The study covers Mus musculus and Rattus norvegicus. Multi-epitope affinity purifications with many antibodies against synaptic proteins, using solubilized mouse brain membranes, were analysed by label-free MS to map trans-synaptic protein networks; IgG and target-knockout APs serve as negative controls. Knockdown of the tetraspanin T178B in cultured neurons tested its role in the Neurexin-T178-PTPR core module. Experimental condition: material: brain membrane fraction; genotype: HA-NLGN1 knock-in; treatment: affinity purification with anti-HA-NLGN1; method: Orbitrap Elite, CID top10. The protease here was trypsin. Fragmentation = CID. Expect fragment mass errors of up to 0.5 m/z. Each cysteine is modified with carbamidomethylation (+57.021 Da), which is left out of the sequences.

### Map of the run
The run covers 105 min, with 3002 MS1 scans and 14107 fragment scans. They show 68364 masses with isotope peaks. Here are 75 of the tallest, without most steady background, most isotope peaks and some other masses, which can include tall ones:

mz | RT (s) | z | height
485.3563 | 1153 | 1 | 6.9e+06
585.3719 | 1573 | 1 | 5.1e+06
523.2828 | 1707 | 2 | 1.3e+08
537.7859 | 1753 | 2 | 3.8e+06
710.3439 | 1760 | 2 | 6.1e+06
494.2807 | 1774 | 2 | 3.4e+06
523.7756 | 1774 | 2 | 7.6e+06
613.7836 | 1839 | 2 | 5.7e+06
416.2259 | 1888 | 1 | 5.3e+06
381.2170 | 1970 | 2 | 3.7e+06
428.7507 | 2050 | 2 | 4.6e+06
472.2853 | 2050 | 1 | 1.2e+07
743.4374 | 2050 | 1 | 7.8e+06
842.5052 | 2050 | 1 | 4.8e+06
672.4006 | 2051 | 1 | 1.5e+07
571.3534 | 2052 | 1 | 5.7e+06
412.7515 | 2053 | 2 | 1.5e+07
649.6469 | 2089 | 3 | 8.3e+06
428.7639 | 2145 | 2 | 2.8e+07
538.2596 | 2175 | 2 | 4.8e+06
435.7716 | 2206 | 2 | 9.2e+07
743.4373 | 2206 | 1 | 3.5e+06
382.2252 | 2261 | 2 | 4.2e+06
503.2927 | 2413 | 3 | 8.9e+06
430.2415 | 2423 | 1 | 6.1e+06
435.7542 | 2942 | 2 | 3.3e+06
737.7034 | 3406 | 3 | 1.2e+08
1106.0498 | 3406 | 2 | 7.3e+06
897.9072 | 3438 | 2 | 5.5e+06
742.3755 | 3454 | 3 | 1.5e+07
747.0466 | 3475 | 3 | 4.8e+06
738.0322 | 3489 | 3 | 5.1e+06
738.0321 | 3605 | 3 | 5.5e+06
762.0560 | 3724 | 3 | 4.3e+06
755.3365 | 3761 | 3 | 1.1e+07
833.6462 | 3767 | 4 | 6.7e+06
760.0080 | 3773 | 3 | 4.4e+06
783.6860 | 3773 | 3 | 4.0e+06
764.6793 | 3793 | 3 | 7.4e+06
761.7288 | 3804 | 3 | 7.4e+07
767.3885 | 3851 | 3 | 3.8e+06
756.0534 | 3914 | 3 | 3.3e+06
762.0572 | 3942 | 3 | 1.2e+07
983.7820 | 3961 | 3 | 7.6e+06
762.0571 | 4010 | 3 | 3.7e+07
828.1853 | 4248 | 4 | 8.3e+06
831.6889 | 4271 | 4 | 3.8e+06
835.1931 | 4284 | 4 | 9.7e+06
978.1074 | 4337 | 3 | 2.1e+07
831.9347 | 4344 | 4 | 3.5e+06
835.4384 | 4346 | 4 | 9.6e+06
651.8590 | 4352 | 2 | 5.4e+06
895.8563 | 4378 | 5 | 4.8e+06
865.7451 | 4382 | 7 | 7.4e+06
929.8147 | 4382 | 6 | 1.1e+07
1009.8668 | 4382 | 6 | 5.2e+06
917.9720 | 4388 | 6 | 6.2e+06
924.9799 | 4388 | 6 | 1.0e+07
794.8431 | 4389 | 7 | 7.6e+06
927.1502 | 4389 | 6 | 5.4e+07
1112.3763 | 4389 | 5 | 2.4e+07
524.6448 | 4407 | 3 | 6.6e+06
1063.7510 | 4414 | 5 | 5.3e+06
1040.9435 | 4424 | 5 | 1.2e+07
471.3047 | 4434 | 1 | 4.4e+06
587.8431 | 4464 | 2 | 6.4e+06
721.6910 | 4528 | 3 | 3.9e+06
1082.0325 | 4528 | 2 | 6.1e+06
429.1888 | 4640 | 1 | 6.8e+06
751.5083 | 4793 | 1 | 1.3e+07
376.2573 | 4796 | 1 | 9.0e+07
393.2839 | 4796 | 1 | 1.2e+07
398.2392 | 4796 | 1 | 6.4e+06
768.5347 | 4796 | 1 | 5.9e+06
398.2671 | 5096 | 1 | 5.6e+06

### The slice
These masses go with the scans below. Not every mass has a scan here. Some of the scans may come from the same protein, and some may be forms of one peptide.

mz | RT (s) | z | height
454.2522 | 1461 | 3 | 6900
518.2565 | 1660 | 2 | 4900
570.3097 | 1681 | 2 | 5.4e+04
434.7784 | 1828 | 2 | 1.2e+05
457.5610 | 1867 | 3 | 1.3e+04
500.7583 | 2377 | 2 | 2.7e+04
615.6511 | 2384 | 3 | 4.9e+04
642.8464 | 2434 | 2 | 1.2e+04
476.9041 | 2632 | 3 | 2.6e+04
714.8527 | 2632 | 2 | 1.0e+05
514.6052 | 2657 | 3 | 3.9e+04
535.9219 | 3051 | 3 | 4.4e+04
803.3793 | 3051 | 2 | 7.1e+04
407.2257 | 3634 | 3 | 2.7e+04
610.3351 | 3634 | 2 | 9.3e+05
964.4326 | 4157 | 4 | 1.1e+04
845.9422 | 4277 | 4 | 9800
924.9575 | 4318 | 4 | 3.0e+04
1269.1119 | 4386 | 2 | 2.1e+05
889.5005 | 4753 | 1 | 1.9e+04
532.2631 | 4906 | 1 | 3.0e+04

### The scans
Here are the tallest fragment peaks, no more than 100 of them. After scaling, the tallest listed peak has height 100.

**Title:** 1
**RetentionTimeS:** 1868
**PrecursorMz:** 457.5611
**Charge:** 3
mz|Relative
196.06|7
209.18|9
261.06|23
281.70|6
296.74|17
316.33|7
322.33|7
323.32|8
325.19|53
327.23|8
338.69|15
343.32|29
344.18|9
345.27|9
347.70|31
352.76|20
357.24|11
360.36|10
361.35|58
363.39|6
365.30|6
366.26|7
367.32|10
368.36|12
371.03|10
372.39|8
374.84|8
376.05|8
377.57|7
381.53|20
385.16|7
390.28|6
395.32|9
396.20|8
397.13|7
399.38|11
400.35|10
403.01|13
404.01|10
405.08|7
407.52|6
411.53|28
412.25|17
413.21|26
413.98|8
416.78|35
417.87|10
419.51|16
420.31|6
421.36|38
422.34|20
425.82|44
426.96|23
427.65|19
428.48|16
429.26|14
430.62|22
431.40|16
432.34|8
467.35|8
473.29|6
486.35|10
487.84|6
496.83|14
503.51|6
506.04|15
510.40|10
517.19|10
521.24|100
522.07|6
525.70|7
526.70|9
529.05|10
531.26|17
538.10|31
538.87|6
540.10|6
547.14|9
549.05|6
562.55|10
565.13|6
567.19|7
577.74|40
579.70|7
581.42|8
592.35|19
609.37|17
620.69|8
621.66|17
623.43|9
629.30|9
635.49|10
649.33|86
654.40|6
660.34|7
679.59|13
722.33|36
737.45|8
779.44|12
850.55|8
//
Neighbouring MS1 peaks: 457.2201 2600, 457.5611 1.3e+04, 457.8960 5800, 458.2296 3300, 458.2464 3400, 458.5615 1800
Likeliest peptide: TDKYTLGACSVR (0.99)
Protein: LHFPL tetraspan subfamily member 3 protein (Lhfpl3, Q9CTN8, Mus musculus)
Annotation: 325.19 (y6++), 327.23 (b3-H2O), 361.35 (y3), 390.28 (b7++), 416.78 (b8-H2O++), 425.82 (b8++), 506.04 (b9++), 521.24 (y4), 522.07 (y4 iso1), 577.74 (y10++), 592.35 (y5), 609.37 (b5), 635.49 (y11++), 649.33 (y6), 722.33 (b6), 779.44 (b7), 850.55 (b8)

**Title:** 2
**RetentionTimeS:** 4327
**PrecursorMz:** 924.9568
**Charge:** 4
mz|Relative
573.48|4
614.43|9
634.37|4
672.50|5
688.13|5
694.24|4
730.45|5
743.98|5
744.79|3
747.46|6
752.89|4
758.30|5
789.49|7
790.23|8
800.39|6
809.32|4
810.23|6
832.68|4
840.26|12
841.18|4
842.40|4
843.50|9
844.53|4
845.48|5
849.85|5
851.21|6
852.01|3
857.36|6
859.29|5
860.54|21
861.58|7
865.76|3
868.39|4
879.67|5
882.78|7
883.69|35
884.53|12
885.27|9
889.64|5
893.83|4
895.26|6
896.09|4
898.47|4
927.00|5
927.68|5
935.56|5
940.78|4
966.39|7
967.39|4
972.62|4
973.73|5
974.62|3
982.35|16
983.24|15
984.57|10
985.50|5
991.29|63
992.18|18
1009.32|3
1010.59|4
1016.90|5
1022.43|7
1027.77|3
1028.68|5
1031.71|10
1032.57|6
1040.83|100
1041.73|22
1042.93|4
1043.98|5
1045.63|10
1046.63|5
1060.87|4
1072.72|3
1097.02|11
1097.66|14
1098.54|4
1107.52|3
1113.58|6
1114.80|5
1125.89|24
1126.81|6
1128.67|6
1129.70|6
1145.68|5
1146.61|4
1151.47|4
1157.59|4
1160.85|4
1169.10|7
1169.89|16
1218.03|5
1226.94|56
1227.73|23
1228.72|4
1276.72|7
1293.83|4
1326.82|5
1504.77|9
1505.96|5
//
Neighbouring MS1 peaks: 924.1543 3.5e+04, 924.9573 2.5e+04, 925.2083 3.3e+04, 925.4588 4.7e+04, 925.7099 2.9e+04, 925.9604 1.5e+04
Likeliest peptide: LNQYDLLGQTVDSGIVQSSTGEYVVM[+15.9949]TTHFHLK (0.98)
Protein: Gamma-aminobutyric acid receptor subunit alpha-1 (Gabra1, P62812, Mus musculus)
Annotation: 634.37 (b5), 747.46 (b6), 840.26 (y14++), 843.50 (b7-NH3), 844.53 (b7-NH3 iso1), 860.54 (b7), 861.58 (b7 iso1), 883.69 (y7), 884.53 (y7 iso1), 984.57 (y27+++), 991.29 (y17++), 1031.71 (y18-H2O++), 1040.83 (y18++), 1045.63 (b9), 1046.63 (b9 iso1), 1097.02 (y19++), 1125.89 (y20++), 1226.94 (y22++), 1504.77 (b14), 1505.96 (b14 iso1)

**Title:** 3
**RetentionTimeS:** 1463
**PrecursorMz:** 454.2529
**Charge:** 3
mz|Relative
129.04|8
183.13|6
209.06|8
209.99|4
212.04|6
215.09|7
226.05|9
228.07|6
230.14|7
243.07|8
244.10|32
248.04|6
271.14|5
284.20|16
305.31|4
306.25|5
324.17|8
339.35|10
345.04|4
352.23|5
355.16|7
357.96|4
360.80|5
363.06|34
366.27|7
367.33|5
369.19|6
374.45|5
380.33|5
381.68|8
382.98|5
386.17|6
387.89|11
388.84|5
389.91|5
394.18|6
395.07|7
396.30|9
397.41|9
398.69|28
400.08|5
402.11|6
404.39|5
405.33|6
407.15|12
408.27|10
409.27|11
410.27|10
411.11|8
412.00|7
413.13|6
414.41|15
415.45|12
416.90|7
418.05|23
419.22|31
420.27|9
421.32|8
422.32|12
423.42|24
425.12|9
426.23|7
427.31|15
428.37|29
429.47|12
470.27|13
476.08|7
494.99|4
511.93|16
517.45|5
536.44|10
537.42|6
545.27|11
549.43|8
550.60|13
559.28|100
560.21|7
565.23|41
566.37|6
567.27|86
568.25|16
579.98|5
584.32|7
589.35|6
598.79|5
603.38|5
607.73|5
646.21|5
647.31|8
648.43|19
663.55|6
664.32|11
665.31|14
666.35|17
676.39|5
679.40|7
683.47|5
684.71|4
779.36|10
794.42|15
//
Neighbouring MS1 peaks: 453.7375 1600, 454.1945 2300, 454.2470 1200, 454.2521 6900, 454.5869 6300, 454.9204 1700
Likeliest peptide: E[-18.0106]VKPETKPPEPK (0.75); alternatively EVKPE[-18.0106]TKPPEPK (0.10)
Localization is not certain.
Protein: Gamma-aminobutyric acid receptor subunit alpha-1 (Gabra1, P62812, Mus musculus)
Annotation, taking the likeliest candidate: 183.13 (a2), 244.10 (y2), 284.20 (y5++), 355.16 (y3-H2O), 398.69 (y7++), 419.22 (b4-NH3), 420.27 (b4-NH3 iso1), 470.27 (y4), 511.93 (y9++), 559.28 (b10++), 565.23 (b5), 566.37 (b5 iso1), 567.27 (y5), 568.25 (y5 iso1), 666.35 (b6), 779.36 (y7-NH3), 794.42 (b7)

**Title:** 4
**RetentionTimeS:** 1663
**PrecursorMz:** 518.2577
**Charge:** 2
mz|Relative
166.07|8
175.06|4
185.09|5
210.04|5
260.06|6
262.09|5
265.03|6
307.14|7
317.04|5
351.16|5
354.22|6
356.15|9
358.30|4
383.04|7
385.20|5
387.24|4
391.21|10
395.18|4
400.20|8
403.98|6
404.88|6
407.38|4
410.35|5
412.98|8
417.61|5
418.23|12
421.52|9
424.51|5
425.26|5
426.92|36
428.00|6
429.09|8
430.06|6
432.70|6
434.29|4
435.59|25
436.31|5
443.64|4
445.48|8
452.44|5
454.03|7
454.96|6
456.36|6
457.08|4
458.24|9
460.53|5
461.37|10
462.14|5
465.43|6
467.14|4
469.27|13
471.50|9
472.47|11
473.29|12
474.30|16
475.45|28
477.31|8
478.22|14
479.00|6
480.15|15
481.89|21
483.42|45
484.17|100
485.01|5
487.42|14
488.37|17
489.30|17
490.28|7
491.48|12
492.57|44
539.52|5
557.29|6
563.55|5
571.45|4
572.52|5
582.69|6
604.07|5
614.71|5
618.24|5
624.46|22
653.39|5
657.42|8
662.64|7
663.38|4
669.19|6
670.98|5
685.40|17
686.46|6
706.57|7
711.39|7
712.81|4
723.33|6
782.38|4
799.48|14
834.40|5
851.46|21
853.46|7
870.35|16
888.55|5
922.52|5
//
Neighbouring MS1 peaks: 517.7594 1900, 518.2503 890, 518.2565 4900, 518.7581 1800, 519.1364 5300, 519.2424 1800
Likeliest peptide: IAKDEGANAF (0.99)
Protein: ADP/ATP translocase 1 (Slc25a4, P48962, Mus musculus)
Annotation: 166.07 (y1), 185.09 (b2), 351.16 (y3), 410.35 (b4-H2O), 557.29 (b5), 685.40 (b7), 686.46 (b7 iso1), 723.33 (y7), 782.38 (b8-NH3), 799.48 (b8), 851.46 (y8), 853.46 (b9-NH3), 870.35 (b9), 922.52 (y9)

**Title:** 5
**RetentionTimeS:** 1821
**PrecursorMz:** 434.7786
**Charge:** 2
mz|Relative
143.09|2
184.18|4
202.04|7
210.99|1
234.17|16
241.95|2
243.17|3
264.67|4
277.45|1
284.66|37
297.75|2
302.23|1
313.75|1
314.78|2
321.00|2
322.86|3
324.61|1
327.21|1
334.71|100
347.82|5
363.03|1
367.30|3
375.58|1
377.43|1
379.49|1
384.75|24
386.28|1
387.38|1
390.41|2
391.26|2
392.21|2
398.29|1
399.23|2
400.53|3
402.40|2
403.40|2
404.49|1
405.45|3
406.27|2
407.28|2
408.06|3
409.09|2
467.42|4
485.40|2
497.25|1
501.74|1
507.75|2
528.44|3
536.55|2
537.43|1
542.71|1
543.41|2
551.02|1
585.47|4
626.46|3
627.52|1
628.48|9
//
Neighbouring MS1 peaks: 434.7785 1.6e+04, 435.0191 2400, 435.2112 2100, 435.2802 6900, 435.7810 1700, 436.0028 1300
Likeliest peptide: no reliable match

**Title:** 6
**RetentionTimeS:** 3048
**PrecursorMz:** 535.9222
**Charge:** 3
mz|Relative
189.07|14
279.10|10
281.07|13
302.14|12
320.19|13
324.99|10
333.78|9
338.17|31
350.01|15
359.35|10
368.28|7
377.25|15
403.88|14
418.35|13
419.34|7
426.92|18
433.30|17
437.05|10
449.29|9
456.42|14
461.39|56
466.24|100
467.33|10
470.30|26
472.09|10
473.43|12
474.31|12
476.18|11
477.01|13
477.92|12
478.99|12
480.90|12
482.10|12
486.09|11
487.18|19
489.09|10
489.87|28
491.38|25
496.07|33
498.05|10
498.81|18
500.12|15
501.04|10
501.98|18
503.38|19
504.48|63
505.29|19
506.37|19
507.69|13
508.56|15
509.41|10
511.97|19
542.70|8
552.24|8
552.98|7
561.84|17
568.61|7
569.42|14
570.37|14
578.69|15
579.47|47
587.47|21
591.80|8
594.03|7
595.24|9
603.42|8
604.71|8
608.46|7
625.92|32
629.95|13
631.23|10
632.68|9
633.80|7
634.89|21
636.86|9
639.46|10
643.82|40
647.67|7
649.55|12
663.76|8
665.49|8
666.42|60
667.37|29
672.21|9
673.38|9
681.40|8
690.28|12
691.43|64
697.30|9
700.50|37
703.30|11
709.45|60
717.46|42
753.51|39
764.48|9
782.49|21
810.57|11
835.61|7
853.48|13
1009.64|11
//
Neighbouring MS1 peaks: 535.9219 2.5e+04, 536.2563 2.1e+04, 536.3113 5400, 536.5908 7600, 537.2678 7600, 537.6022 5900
Likeliest peptide: STMLAYDASSIQYR (0.99)
Protein: Gamma-aminobutyric acid receptor subunit beta-2 (Gabrb2, P63137, Mus musculus)
Annotation: 189.07 (b2), 320.19 (b3), 338.17 (y2), 433.30 (b4), 466.24 (y3), 467.33 (y3 iso1), 470.30 (y8++), 504.48 (b5), 505.29 (b5 iso1), 579.47 (y4), 587.47 (y10++), 625.92 (b12-H2O++), 634.89 (b12++ or y11-H2O++), 643.82 (y11++), 666.42 (y5), 709.45 (y12++), 753.51 (y6), 782.49 (b7), 853.48 (b8)

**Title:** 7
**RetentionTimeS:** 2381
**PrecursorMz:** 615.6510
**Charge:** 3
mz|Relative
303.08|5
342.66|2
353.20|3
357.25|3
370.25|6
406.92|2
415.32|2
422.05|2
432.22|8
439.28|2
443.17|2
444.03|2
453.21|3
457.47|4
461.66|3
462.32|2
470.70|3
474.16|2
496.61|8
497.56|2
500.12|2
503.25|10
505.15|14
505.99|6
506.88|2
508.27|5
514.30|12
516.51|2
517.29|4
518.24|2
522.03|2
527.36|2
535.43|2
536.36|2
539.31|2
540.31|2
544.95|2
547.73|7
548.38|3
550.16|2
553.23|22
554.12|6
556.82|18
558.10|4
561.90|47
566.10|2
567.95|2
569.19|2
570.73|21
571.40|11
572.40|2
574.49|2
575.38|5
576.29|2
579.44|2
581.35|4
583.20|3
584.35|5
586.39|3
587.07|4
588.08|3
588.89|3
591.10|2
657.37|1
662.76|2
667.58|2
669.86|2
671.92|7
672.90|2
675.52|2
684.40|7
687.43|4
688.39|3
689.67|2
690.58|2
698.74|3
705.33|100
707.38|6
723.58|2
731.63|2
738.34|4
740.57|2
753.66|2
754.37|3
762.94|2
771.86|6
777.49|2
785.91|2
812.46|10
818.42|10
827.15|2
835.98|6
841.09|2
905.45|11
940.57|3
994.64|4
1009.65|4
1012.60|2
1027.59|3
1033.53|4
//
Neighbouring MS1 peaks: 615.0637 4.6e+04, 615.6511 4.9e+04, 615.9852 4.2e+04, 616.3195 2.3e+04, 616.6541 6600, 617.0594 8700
Likeliest peptide: KQISNLQQSISDAEQR (0.99)
Protein: Keratin, type II cytoskeletal 1 (KRT1, P04264, Homo sapiens) (or a close relative), a common contaminant
Annotation: 303.08 (y2), 370.25 (b3), 432.22 (y3), 453.21 (y8++), 503.25 (y4), 505.15 (b9-H2O++), 514.30 (b9++), 517.29 (y9++), 553.23 (b5-H2O), 554.12 (b5-H2O iso1), 561.90 (b10-H2O++), 570.73 (b10++), 571.40 (b5), 572.40 (b5 iso1), 581.35 (y10++), 684.40 (b6), 705.33 (y6), 707.38 (b13++), 738.34 (y13++), 771.86 (b14++), 812.46 (b7), 818.42 (y7), 905.45 (y8), 940.57 (b8), 1027.59 (b9), 1033.53 (y9)

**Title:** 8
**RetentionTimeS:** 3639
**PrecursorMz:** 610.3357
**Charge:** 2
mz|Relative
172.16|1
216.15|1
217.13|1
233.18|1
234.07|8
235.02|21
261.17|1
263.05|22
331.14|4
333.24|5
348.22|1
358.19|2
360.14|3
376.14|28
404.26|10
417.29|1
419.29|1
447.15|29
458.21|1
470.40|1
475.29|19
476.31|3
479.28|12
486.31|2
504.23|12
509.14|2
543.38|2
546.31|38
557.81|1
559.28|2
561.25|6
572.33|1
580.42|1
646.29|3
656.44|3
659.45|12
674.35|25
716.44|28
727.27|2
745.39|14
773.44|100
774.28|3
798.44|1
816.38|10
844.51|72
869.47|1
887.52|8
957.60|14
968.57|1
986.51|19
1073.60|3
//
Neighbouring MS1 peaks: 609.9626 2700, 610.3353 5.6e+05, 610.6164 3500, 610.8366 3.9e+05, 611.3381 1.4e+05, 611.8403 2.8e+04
Likeliest peptide: DFLAGGIAAAVSK (0.99)
Protein: ADP/ATP translocase 1 (Slc25a4, P48962, Mus musculus)
Annotation: 234.07 (y2), 235.02 (a2), 263.05 (b2), 333.24 (y3), 376.14 (b3), 404.26 (y4), 447.15 (b4), 475.29 (y5), 479.28 (y11++), 504.23 (b5), 546.31 (y6), 561.25 (b6), 646.29 (a7), 656.44 (b7-H2O), 659.45 (y7), 674.35 (b7), 716.44 (y8), 727.27 (b8-H2O), 745.39 (b8), 773.44 (y9), 774.28 (y9 iso1), 798.44 (b9-H2O), 816.38 (b9), 844.51 (y10), 869.47 (b10-H2O), 887.52 (b10), 957.60 (y11), 986.51 (b11), 1073.60 (b12)

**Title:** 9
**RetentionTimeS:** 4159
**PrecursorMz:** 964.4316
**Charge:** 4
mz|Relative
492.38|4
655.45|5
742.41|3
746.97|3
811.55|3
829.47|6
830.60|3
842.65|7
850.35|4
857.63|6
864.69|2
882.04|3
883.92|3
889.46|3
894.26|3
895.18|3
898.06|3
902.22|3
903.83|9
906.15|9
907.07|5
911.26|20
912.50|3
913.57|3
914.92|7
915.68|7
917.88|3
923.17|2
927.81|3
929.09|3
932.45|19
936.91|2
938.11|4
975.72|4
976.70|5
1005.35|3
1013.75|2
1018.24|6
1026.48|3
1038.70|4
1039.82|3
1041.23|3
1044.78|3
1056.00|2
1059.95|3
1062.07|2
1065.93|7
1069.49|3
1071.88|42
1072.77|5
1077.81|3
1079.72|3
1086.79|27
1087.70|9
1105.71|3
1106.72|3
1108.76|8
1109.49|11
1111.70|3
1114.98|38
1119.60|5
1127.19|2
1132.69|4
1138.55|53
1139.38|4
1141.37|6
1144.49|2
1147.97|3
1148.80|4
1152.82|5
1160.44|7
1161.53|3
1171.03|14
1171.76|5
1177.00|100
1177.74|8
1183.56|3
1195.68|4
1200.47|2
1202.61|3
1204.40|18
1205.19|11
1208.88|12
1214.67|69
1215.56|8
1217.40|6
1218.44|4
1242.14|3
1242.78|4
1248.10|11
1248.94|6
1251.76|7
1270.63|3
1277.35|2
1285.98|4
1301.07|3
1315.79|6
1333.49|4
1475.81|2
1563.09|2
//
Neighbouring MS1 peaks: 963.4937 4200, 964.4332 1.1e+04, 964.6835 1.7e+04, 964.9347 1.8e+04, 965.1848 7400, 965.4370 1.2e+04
Likeliest peptide: LTIDAECQLQLHNFPMDEHSCPLEFSSYGYPR (0.99)
Protein: Gamma-aminobutyric acid receptor subunit gamma-2 (Gabrg2, P18508, Rattus norvegicus)
Annotation: 492.38 (y4), 655.45 (y5), 742.41 (y6), 829.47 (y7), 830.60 (y7 iso1), 1071.88 (y26+++), 1086.79 (y18++), 1108.76 (y27-H2O+++), 1114.98 (y27+++), 1177.00 (y29+++), 1214.67 (y30+++), 1248.10 (y31+++), 1475.81 (y12)

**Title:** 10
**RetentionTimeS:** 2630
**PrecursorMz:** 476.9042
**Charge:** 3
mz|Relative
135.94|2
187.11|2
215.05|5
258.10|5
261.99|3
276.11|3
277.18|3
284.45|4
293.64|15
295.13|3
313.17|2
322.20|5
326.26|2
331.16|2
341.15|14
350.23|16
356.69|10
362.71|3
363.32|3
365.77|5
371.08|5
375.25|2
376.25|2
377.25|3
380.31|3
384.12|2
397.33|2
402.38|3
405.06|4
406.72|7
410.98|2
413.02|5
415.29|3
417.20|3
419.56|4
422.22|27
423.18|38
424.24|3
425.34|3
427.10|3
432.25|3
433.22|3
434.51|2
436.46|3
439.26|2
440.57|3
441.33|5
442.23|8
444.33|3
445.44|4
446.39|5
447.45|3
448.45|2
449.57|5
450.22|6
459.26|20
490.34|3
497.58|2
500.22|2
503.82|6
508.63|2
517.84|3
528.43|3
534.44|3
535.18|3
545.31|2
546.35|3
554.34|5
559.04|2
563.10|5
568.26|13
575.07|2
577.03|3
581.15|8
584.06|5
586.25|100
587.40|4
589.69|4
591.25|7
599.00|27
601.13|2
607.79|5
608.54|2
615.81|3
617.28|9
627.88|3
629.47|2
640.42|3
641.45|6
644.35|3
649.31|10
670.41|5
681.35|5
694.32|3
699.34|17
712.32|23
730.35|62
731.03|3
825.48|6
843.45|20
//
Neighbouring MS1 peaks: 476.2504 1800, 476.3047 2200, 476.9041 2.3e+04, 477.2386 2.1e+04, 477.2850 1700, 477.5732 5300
Likeliest peptide: ITEDGTLLYTM[+15.9949]R (0.99)
Protein: Gamma-aminobutyric acid receptor subunit alpha-1 (Gabra1, P62812, Mus musculus)
Annotation: 187.11 (a2), 215.05 (b2), 293.64 (y4++), 322.20 (y2), 350.23 (y5++), 356.69 (b7-H2O++), 422.22 (b8++), 423.18 (y3), 424.24 (y3 iso1), 459.26 (b4), 568.26 (y4-H2O), 586.25 (y4), 587.40 (y4 iso1), 599.00 (y10-H2O++), 617.28 (b6), 649.31 (y11-H2O++), 699.34 (y5), 712.32 (b7-H2O), 730.35 (b7), 843.45 (b8)

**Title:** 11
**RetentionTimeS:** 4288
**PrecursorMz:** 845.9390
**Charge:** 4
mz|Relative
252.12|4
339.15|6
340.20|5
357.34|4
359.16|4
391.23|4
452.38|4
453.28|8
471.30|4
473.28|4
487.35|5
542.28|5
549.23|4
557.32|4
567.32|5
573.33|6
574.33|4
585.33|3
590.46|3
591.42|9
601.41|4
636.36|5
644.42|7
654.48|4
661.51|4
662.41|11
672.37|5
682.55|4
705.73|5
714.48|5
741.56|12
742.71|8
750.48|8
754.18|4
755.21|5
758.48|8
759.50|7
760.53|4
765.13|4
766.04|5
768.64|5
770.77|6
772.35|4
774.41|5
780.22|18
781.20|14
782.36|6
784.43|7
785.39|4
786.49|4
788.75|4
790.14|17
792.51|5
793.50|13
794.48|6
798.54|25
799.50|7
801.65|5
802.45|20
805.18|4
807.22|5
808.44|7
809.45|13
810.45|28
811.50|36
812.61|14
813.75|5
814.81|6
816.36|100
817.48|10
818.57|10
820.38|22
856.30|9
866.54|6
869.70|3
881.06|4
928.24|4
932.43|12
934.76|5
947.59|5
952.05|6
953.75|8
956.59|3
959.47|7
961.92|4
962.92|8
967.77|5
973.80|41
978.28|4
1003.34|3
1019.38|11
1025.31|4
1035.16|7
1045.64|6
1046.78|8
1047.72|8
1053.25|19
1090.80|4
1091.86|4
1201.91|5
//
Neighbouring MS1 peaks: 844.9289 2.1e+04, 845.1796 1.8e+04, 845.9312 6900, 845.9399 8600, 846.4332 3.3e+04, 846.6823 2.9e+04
Likeliest peptide: none found

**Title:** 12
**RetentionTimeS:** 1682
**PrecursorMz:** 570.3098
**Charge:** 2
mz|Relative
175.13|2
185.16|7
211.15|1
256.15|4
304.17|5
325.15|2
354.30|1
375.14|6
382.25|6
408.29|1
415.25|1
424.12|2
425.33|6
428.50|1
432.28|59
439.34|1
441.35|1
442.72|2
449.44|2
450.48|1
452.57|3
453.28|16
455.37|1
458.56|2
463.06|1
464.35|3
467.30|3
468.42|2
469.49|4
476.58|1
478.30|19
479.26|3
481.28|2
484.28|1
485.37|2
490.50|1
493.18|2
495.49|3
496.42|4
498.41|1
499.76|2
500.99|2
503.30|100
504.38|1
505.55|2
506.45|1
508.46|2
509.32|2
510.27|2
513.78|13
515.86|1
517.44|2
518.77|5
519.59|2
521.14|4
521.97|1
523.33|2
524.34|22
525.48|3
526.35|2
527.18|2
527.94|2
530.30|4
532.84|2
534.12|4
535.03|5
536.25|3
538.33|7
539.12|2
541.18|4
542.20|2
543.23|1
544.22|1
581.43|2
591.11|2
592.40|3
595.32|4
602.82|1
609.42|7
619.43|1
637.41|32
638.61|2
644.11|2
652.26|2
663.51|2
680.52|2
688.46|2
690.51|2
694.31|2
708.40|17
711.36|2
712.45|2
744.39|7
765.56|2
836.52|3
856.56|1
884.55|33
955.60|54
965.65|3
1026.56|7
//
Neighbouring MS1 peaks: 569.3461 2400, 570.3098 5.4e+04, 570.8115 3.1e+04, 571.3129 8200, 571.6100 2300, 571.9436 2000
Likeliest peptide: not identified

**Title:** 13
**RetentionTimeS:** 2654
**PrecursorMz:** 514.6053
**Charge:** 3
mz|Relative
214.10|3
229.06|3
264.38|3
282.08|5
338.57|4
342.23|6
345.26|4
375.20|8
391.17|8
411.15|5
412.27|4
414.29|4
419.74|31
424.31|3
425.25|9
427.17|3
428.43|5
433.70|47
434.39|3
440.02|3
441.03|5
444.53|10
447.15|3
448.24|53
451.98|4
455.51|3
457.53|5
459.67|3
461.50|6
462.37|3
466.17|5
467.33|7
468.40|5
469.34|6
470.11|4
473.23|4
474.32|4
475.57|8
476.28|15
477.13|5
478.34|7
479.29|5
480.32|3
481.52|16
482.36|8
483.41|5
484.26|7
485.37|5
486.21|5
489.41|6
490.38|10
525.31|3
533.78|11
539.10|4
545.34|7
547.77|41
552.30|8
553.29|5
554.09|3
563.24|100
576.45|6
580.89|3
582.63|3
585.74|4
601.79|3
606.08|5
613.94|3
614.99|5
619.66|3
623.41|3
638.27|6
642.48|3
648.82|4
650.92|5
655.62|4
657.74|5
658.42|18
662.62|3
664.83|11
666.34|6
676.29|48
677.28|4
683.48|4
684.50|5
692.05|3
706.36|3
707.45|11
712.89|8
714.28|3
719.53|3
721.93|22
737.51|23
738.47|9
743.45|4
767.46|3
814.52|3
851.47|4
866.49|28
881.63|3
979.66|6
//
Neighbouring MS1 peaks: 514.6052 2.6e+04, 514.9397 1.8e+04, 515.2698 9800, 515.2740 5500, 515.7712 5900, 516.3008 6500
Likeliest peptide: D[-18.0106]INVKWKIDGSER (0.45)
Protein: Igk protein (Igk, Q58EU8, Mus musculus), if the peptide is right
Annotation: 391.17 (y3), 424.31 (b4), 433.70 (b7++), 444.53 (y11+++), 448.24 (y4), 481.52 (b8-H2O++), 490.38 (b8++), 547.77 (b9++), 552.30 (b5), 563.24 (y5), 676.29 (y6), 677.28 (y6 iso1), 866.49 (b7), 979.66 (b8)

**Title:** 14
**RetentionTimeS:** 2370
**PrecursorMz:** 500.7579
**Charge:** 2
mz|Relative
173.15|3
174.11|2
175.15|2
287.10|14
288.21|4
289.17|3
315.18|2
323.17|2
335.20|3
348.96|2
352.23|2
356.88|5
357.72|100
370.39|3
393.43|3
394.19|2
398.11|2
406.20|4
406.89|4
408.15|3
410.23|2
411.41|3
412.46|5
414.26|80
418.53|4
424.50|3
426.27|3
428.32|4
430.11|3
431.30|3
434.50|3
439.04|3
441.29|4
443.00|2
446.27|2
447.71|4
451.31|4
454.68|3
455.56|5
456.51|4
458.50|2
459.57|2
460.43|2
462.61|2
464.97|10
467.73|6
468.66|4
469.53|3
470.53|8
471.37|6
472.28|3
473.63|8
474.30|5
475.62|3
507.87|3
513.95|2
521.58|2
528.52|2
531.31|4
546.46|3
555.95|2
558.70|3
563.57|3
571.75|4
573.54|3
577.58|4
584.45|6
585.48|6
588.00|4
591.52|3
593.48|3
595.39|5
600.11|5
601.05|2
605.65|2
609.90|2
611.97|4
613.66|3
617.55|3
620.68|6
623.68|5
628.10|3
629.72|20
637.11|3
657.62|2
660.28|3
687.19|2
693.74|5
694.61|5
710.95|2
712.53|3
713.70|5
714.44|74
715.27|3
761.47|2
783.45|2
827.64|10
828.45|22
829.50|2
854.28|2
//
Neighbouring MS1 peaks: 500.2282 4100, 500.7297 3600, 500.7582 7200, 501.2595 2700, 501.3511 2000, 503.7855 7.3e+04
Likeliest peptide: [+42.0106]-MLPAQEAAK (0.99)
Protein: LHFPL tetraspan subfamily member 3 protein (Lhfpl3, Q9CTN8, Mus musculus)
Annotation: 287.10 (b2), 357.72 (y7++), 414.26 (y8++), 546.46 (y5), 714.44 (y7), 715.27 (y7 iso1), 783.45 (b7), 827.64 (y8)

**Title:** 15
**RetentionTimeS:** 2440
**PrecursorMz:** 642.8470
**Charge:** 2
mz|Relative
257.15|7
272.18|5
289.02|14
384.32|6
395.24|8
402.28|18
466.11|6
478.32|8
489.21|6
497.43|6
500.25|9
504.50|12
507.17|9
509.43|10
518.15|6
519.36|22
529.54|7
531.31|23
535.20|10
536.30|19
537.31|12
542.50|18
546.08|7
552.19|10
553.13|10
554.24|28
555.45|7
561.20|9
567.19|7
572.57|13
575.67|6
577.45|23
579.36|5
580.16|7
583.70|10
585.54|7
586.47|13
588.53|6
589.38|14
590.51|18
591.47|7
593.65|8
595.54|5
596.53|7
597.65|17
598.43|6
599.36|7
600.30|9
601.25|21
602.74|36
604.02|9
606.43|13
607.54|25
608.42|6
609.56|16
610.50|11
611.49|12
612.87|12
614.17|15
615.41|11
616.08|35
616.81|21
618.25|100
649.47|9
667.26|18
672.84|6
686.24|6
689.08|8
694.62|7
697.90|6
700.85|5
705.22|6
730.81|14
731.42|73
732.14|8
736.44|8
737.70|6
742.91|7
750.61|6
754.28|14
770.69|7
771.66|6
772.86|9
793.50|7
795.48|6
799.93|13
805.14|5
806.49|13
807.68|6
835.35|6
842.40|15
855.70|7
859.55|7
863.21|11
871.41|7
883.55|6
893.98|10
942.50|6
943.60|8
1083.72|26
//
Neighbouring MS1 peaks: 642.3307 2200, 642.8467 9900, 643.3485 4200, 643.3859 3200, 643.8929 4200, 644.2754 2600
Likeliest peptide: NSKIE[-18.0106]ISELNR (0.90)
Protein: Keratin, type II cytoskeletal 1 (KRT1, P04264, Homo sapiens) (or a close relative), a common contaminant
Annotation: 272.18 (y2-NH3), 289.02 (y2), 402.28 (y3), 531.31 (y4), 536.30 (b5-H2O), 542.50 (y9++), 554.24 (b5), 600.30 (y5-H2O), 601.25 (y5-NH3), 618.25 (y5), 667.26 (b6), 731.42 (y6), 736.44 (b7-H2O), 754.28 (b7), 842.40 (y7), 883.55 (b8), 1083.72 (y9)

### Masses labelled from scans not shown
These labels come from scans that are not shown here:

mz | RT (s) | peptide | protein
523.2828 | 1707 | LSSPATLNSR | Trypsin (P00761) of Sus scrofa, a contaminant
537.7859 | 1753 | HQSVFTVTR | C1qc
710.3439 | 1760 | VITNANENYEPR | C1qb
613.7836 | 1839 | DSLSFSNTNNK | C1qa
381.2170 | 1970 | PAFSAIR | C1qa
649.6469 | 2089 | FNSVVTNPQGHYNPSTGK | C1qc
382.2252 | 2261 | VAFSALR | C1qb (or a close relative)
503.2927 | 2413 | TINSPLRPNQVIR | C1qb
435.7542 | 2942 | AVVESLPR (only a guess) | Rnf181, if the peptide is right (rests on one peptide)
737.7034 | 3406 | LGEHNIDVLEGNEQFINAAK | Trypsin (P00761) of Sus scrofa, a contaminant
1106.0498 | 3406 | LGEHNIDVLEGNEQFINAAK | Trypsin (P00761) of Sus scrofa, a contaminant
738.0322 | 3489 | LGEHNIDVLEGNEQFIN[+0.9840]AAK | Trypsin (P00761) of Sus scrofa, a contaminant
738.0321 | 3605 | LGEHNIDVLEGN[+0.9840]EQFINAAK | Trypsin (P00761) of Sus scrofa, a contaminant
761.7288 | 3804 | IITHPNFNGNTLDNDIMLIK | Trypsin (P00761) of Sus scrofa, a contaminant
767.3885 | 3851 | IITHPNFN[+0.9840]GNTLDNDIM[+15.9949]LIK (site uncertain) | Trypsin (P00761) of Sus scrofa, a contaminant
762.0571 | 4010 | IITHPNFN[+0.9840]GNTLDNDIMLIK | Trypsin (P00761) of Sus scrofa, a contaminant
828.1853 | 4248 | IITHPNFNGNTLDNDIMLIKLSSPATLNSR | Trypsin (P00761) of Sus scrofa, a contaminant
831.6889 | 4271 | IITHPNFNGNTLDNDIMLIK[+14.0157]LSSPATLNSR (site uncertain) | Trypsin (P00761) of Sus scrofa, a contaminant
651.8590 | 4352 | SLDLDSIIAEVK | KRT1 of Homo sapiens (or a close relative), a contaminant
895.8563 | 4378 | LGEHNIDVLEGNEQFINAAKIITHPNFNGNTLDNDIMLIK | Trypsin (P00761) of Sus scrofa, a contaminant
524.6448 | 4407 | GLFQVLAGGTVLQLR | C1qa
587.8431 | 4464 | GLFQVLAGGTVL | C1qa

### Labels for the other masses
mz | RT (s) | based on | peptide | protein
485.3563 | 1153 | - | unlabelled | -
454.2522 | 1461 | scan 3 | E[-18.0106]VKPETKPPEPK (site uncertain) | Gabra1
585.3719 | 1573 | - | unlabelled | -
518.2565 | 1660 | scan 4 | IAKDEGANAF | Slc25a4
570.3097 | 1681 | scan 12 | unlabelled | -
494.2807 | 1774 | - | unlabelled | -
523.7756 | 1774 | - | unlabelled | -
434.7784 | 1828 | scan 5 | unlabelled | -
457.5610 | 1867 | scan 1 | TDKYTLGACSVR | Lhfpl3
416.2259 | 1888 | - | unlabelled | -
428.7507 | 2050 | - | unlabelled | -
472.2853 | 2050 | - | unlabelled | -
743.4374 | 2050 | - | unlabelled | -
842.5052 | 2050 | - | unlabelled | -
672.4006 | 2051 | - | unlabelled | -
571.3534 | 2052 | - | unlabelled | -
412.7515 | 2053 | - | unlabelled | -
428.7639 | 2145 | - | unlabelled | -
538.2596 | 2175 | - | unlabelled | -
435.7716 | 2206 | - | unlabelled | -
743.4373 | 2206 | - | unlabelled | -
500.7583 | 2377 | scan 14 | [+42.0106]-MLPAQEAAK | Lhfpl3
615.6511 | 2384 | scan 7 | KQISNLQQSISDAEQR | KRT1 of Homo sapiens (or a close relative), a contaminant
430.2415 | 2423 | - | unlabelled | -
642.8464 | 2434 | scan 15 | NSKIE[-18.0106]ISELNR | KRT1 of Homo sapiens (or a close relative), a contaminant
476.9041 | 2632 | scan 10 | ITEDGTLLYTM[+15.9949]R | Gabra1
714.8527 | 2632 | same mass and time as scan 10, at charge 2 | ITEDGTLLYTM[+15.9949]R | Gabra1
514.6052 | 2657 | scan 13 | D[-18.0106]INVKWKIDGSER (only a guess) | Igk, if the peptide is right
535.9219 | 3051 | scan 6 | STMLAYDASSIQYR | Gabrb2
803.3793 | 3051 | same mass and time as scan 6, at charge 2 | STMLAYDASSIQYR | Gabrb2
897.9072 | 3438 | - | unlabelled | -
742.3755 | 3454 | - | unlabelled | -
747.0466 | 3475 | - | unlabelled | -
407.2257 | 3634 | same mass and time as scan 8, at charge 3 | DFLAGGIAAAVSK | Slc25a4
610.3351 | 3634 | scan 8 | DFLAGGIAAAVSK | Slc25a4
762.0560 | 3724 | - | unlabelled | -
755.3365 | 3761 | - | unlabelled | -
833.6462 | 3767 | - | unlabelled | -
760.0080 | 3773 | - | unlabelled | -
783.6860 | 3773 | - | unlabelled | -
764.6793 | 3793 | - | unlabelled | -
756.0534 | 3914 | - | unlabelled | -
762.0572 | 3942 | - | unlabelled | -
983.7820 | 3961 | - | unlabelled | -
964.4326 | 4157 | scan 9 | LTIDAECQLQLHNFPMDEHSCPLEFSSYGYPR | Gabrg2
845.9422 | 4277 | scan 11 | unlabelled | -
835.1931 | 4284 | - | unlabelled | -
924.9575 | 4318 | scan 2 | LNQYDLLGQTVDSGIVQSSTGEYVVM[+15.9949]TTHFHLK | Gabra1
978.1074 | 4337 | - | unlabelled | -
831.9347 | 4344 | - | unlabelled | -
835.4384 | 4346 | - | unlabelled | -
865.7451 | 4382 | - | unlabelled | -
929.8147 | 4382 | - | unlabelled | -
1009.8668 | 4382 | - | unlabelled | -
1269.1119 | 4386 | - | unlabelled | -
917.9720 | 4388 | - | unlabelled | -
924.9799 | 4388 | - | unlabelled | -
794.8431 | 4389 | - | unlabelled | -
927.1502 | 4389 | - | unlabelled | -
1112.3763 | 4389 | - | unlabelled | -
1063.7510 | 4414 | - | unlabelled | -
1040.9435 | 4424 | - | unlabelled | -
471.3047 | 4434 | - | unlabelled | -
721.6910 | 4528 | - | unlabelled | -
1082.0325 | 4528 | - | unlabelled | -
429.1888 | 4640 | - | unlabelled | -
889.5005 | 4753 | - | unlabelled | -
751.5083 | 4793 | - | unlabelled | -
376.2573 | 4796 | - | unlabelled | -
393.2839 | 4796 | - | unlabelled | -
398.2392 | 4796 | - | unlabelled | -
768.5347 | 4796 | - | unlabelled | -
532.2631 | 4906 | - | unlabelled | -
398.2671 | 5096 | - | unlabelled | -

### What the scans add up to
- Scans 1 and 14: 2 peptides of LHFPL tetraspan subfamily member 3 protein (Lhfpl3, Q9CTN8, Mus musculus). These scans cover residues 1-9 and 162-173 of its 222 residues.
- Scans 2, 3 and 10: 3 peptides of Gamma-aminobutyric acid receptor subunit alpha-1 (Gabra1, P62812, Mus musculus). These scans cover residues 147-158, 214-246 and 398-409 of its 455 residues.
- Scans 4 and 8: 2 peptides of ADP/ATP translocase 1 (Slc25a4, P48962, Mus musculus). These scans cover residues 11-23 and 261-270 of its 298 residues.
- Scans 7 and 15: 2 peptides of Keratin, type II cytoskeletal 1 (KRT1, P04264, Homo sapiens), a common contaminant. These scans cover residues 393-403 and 417-432 of its 644 residues.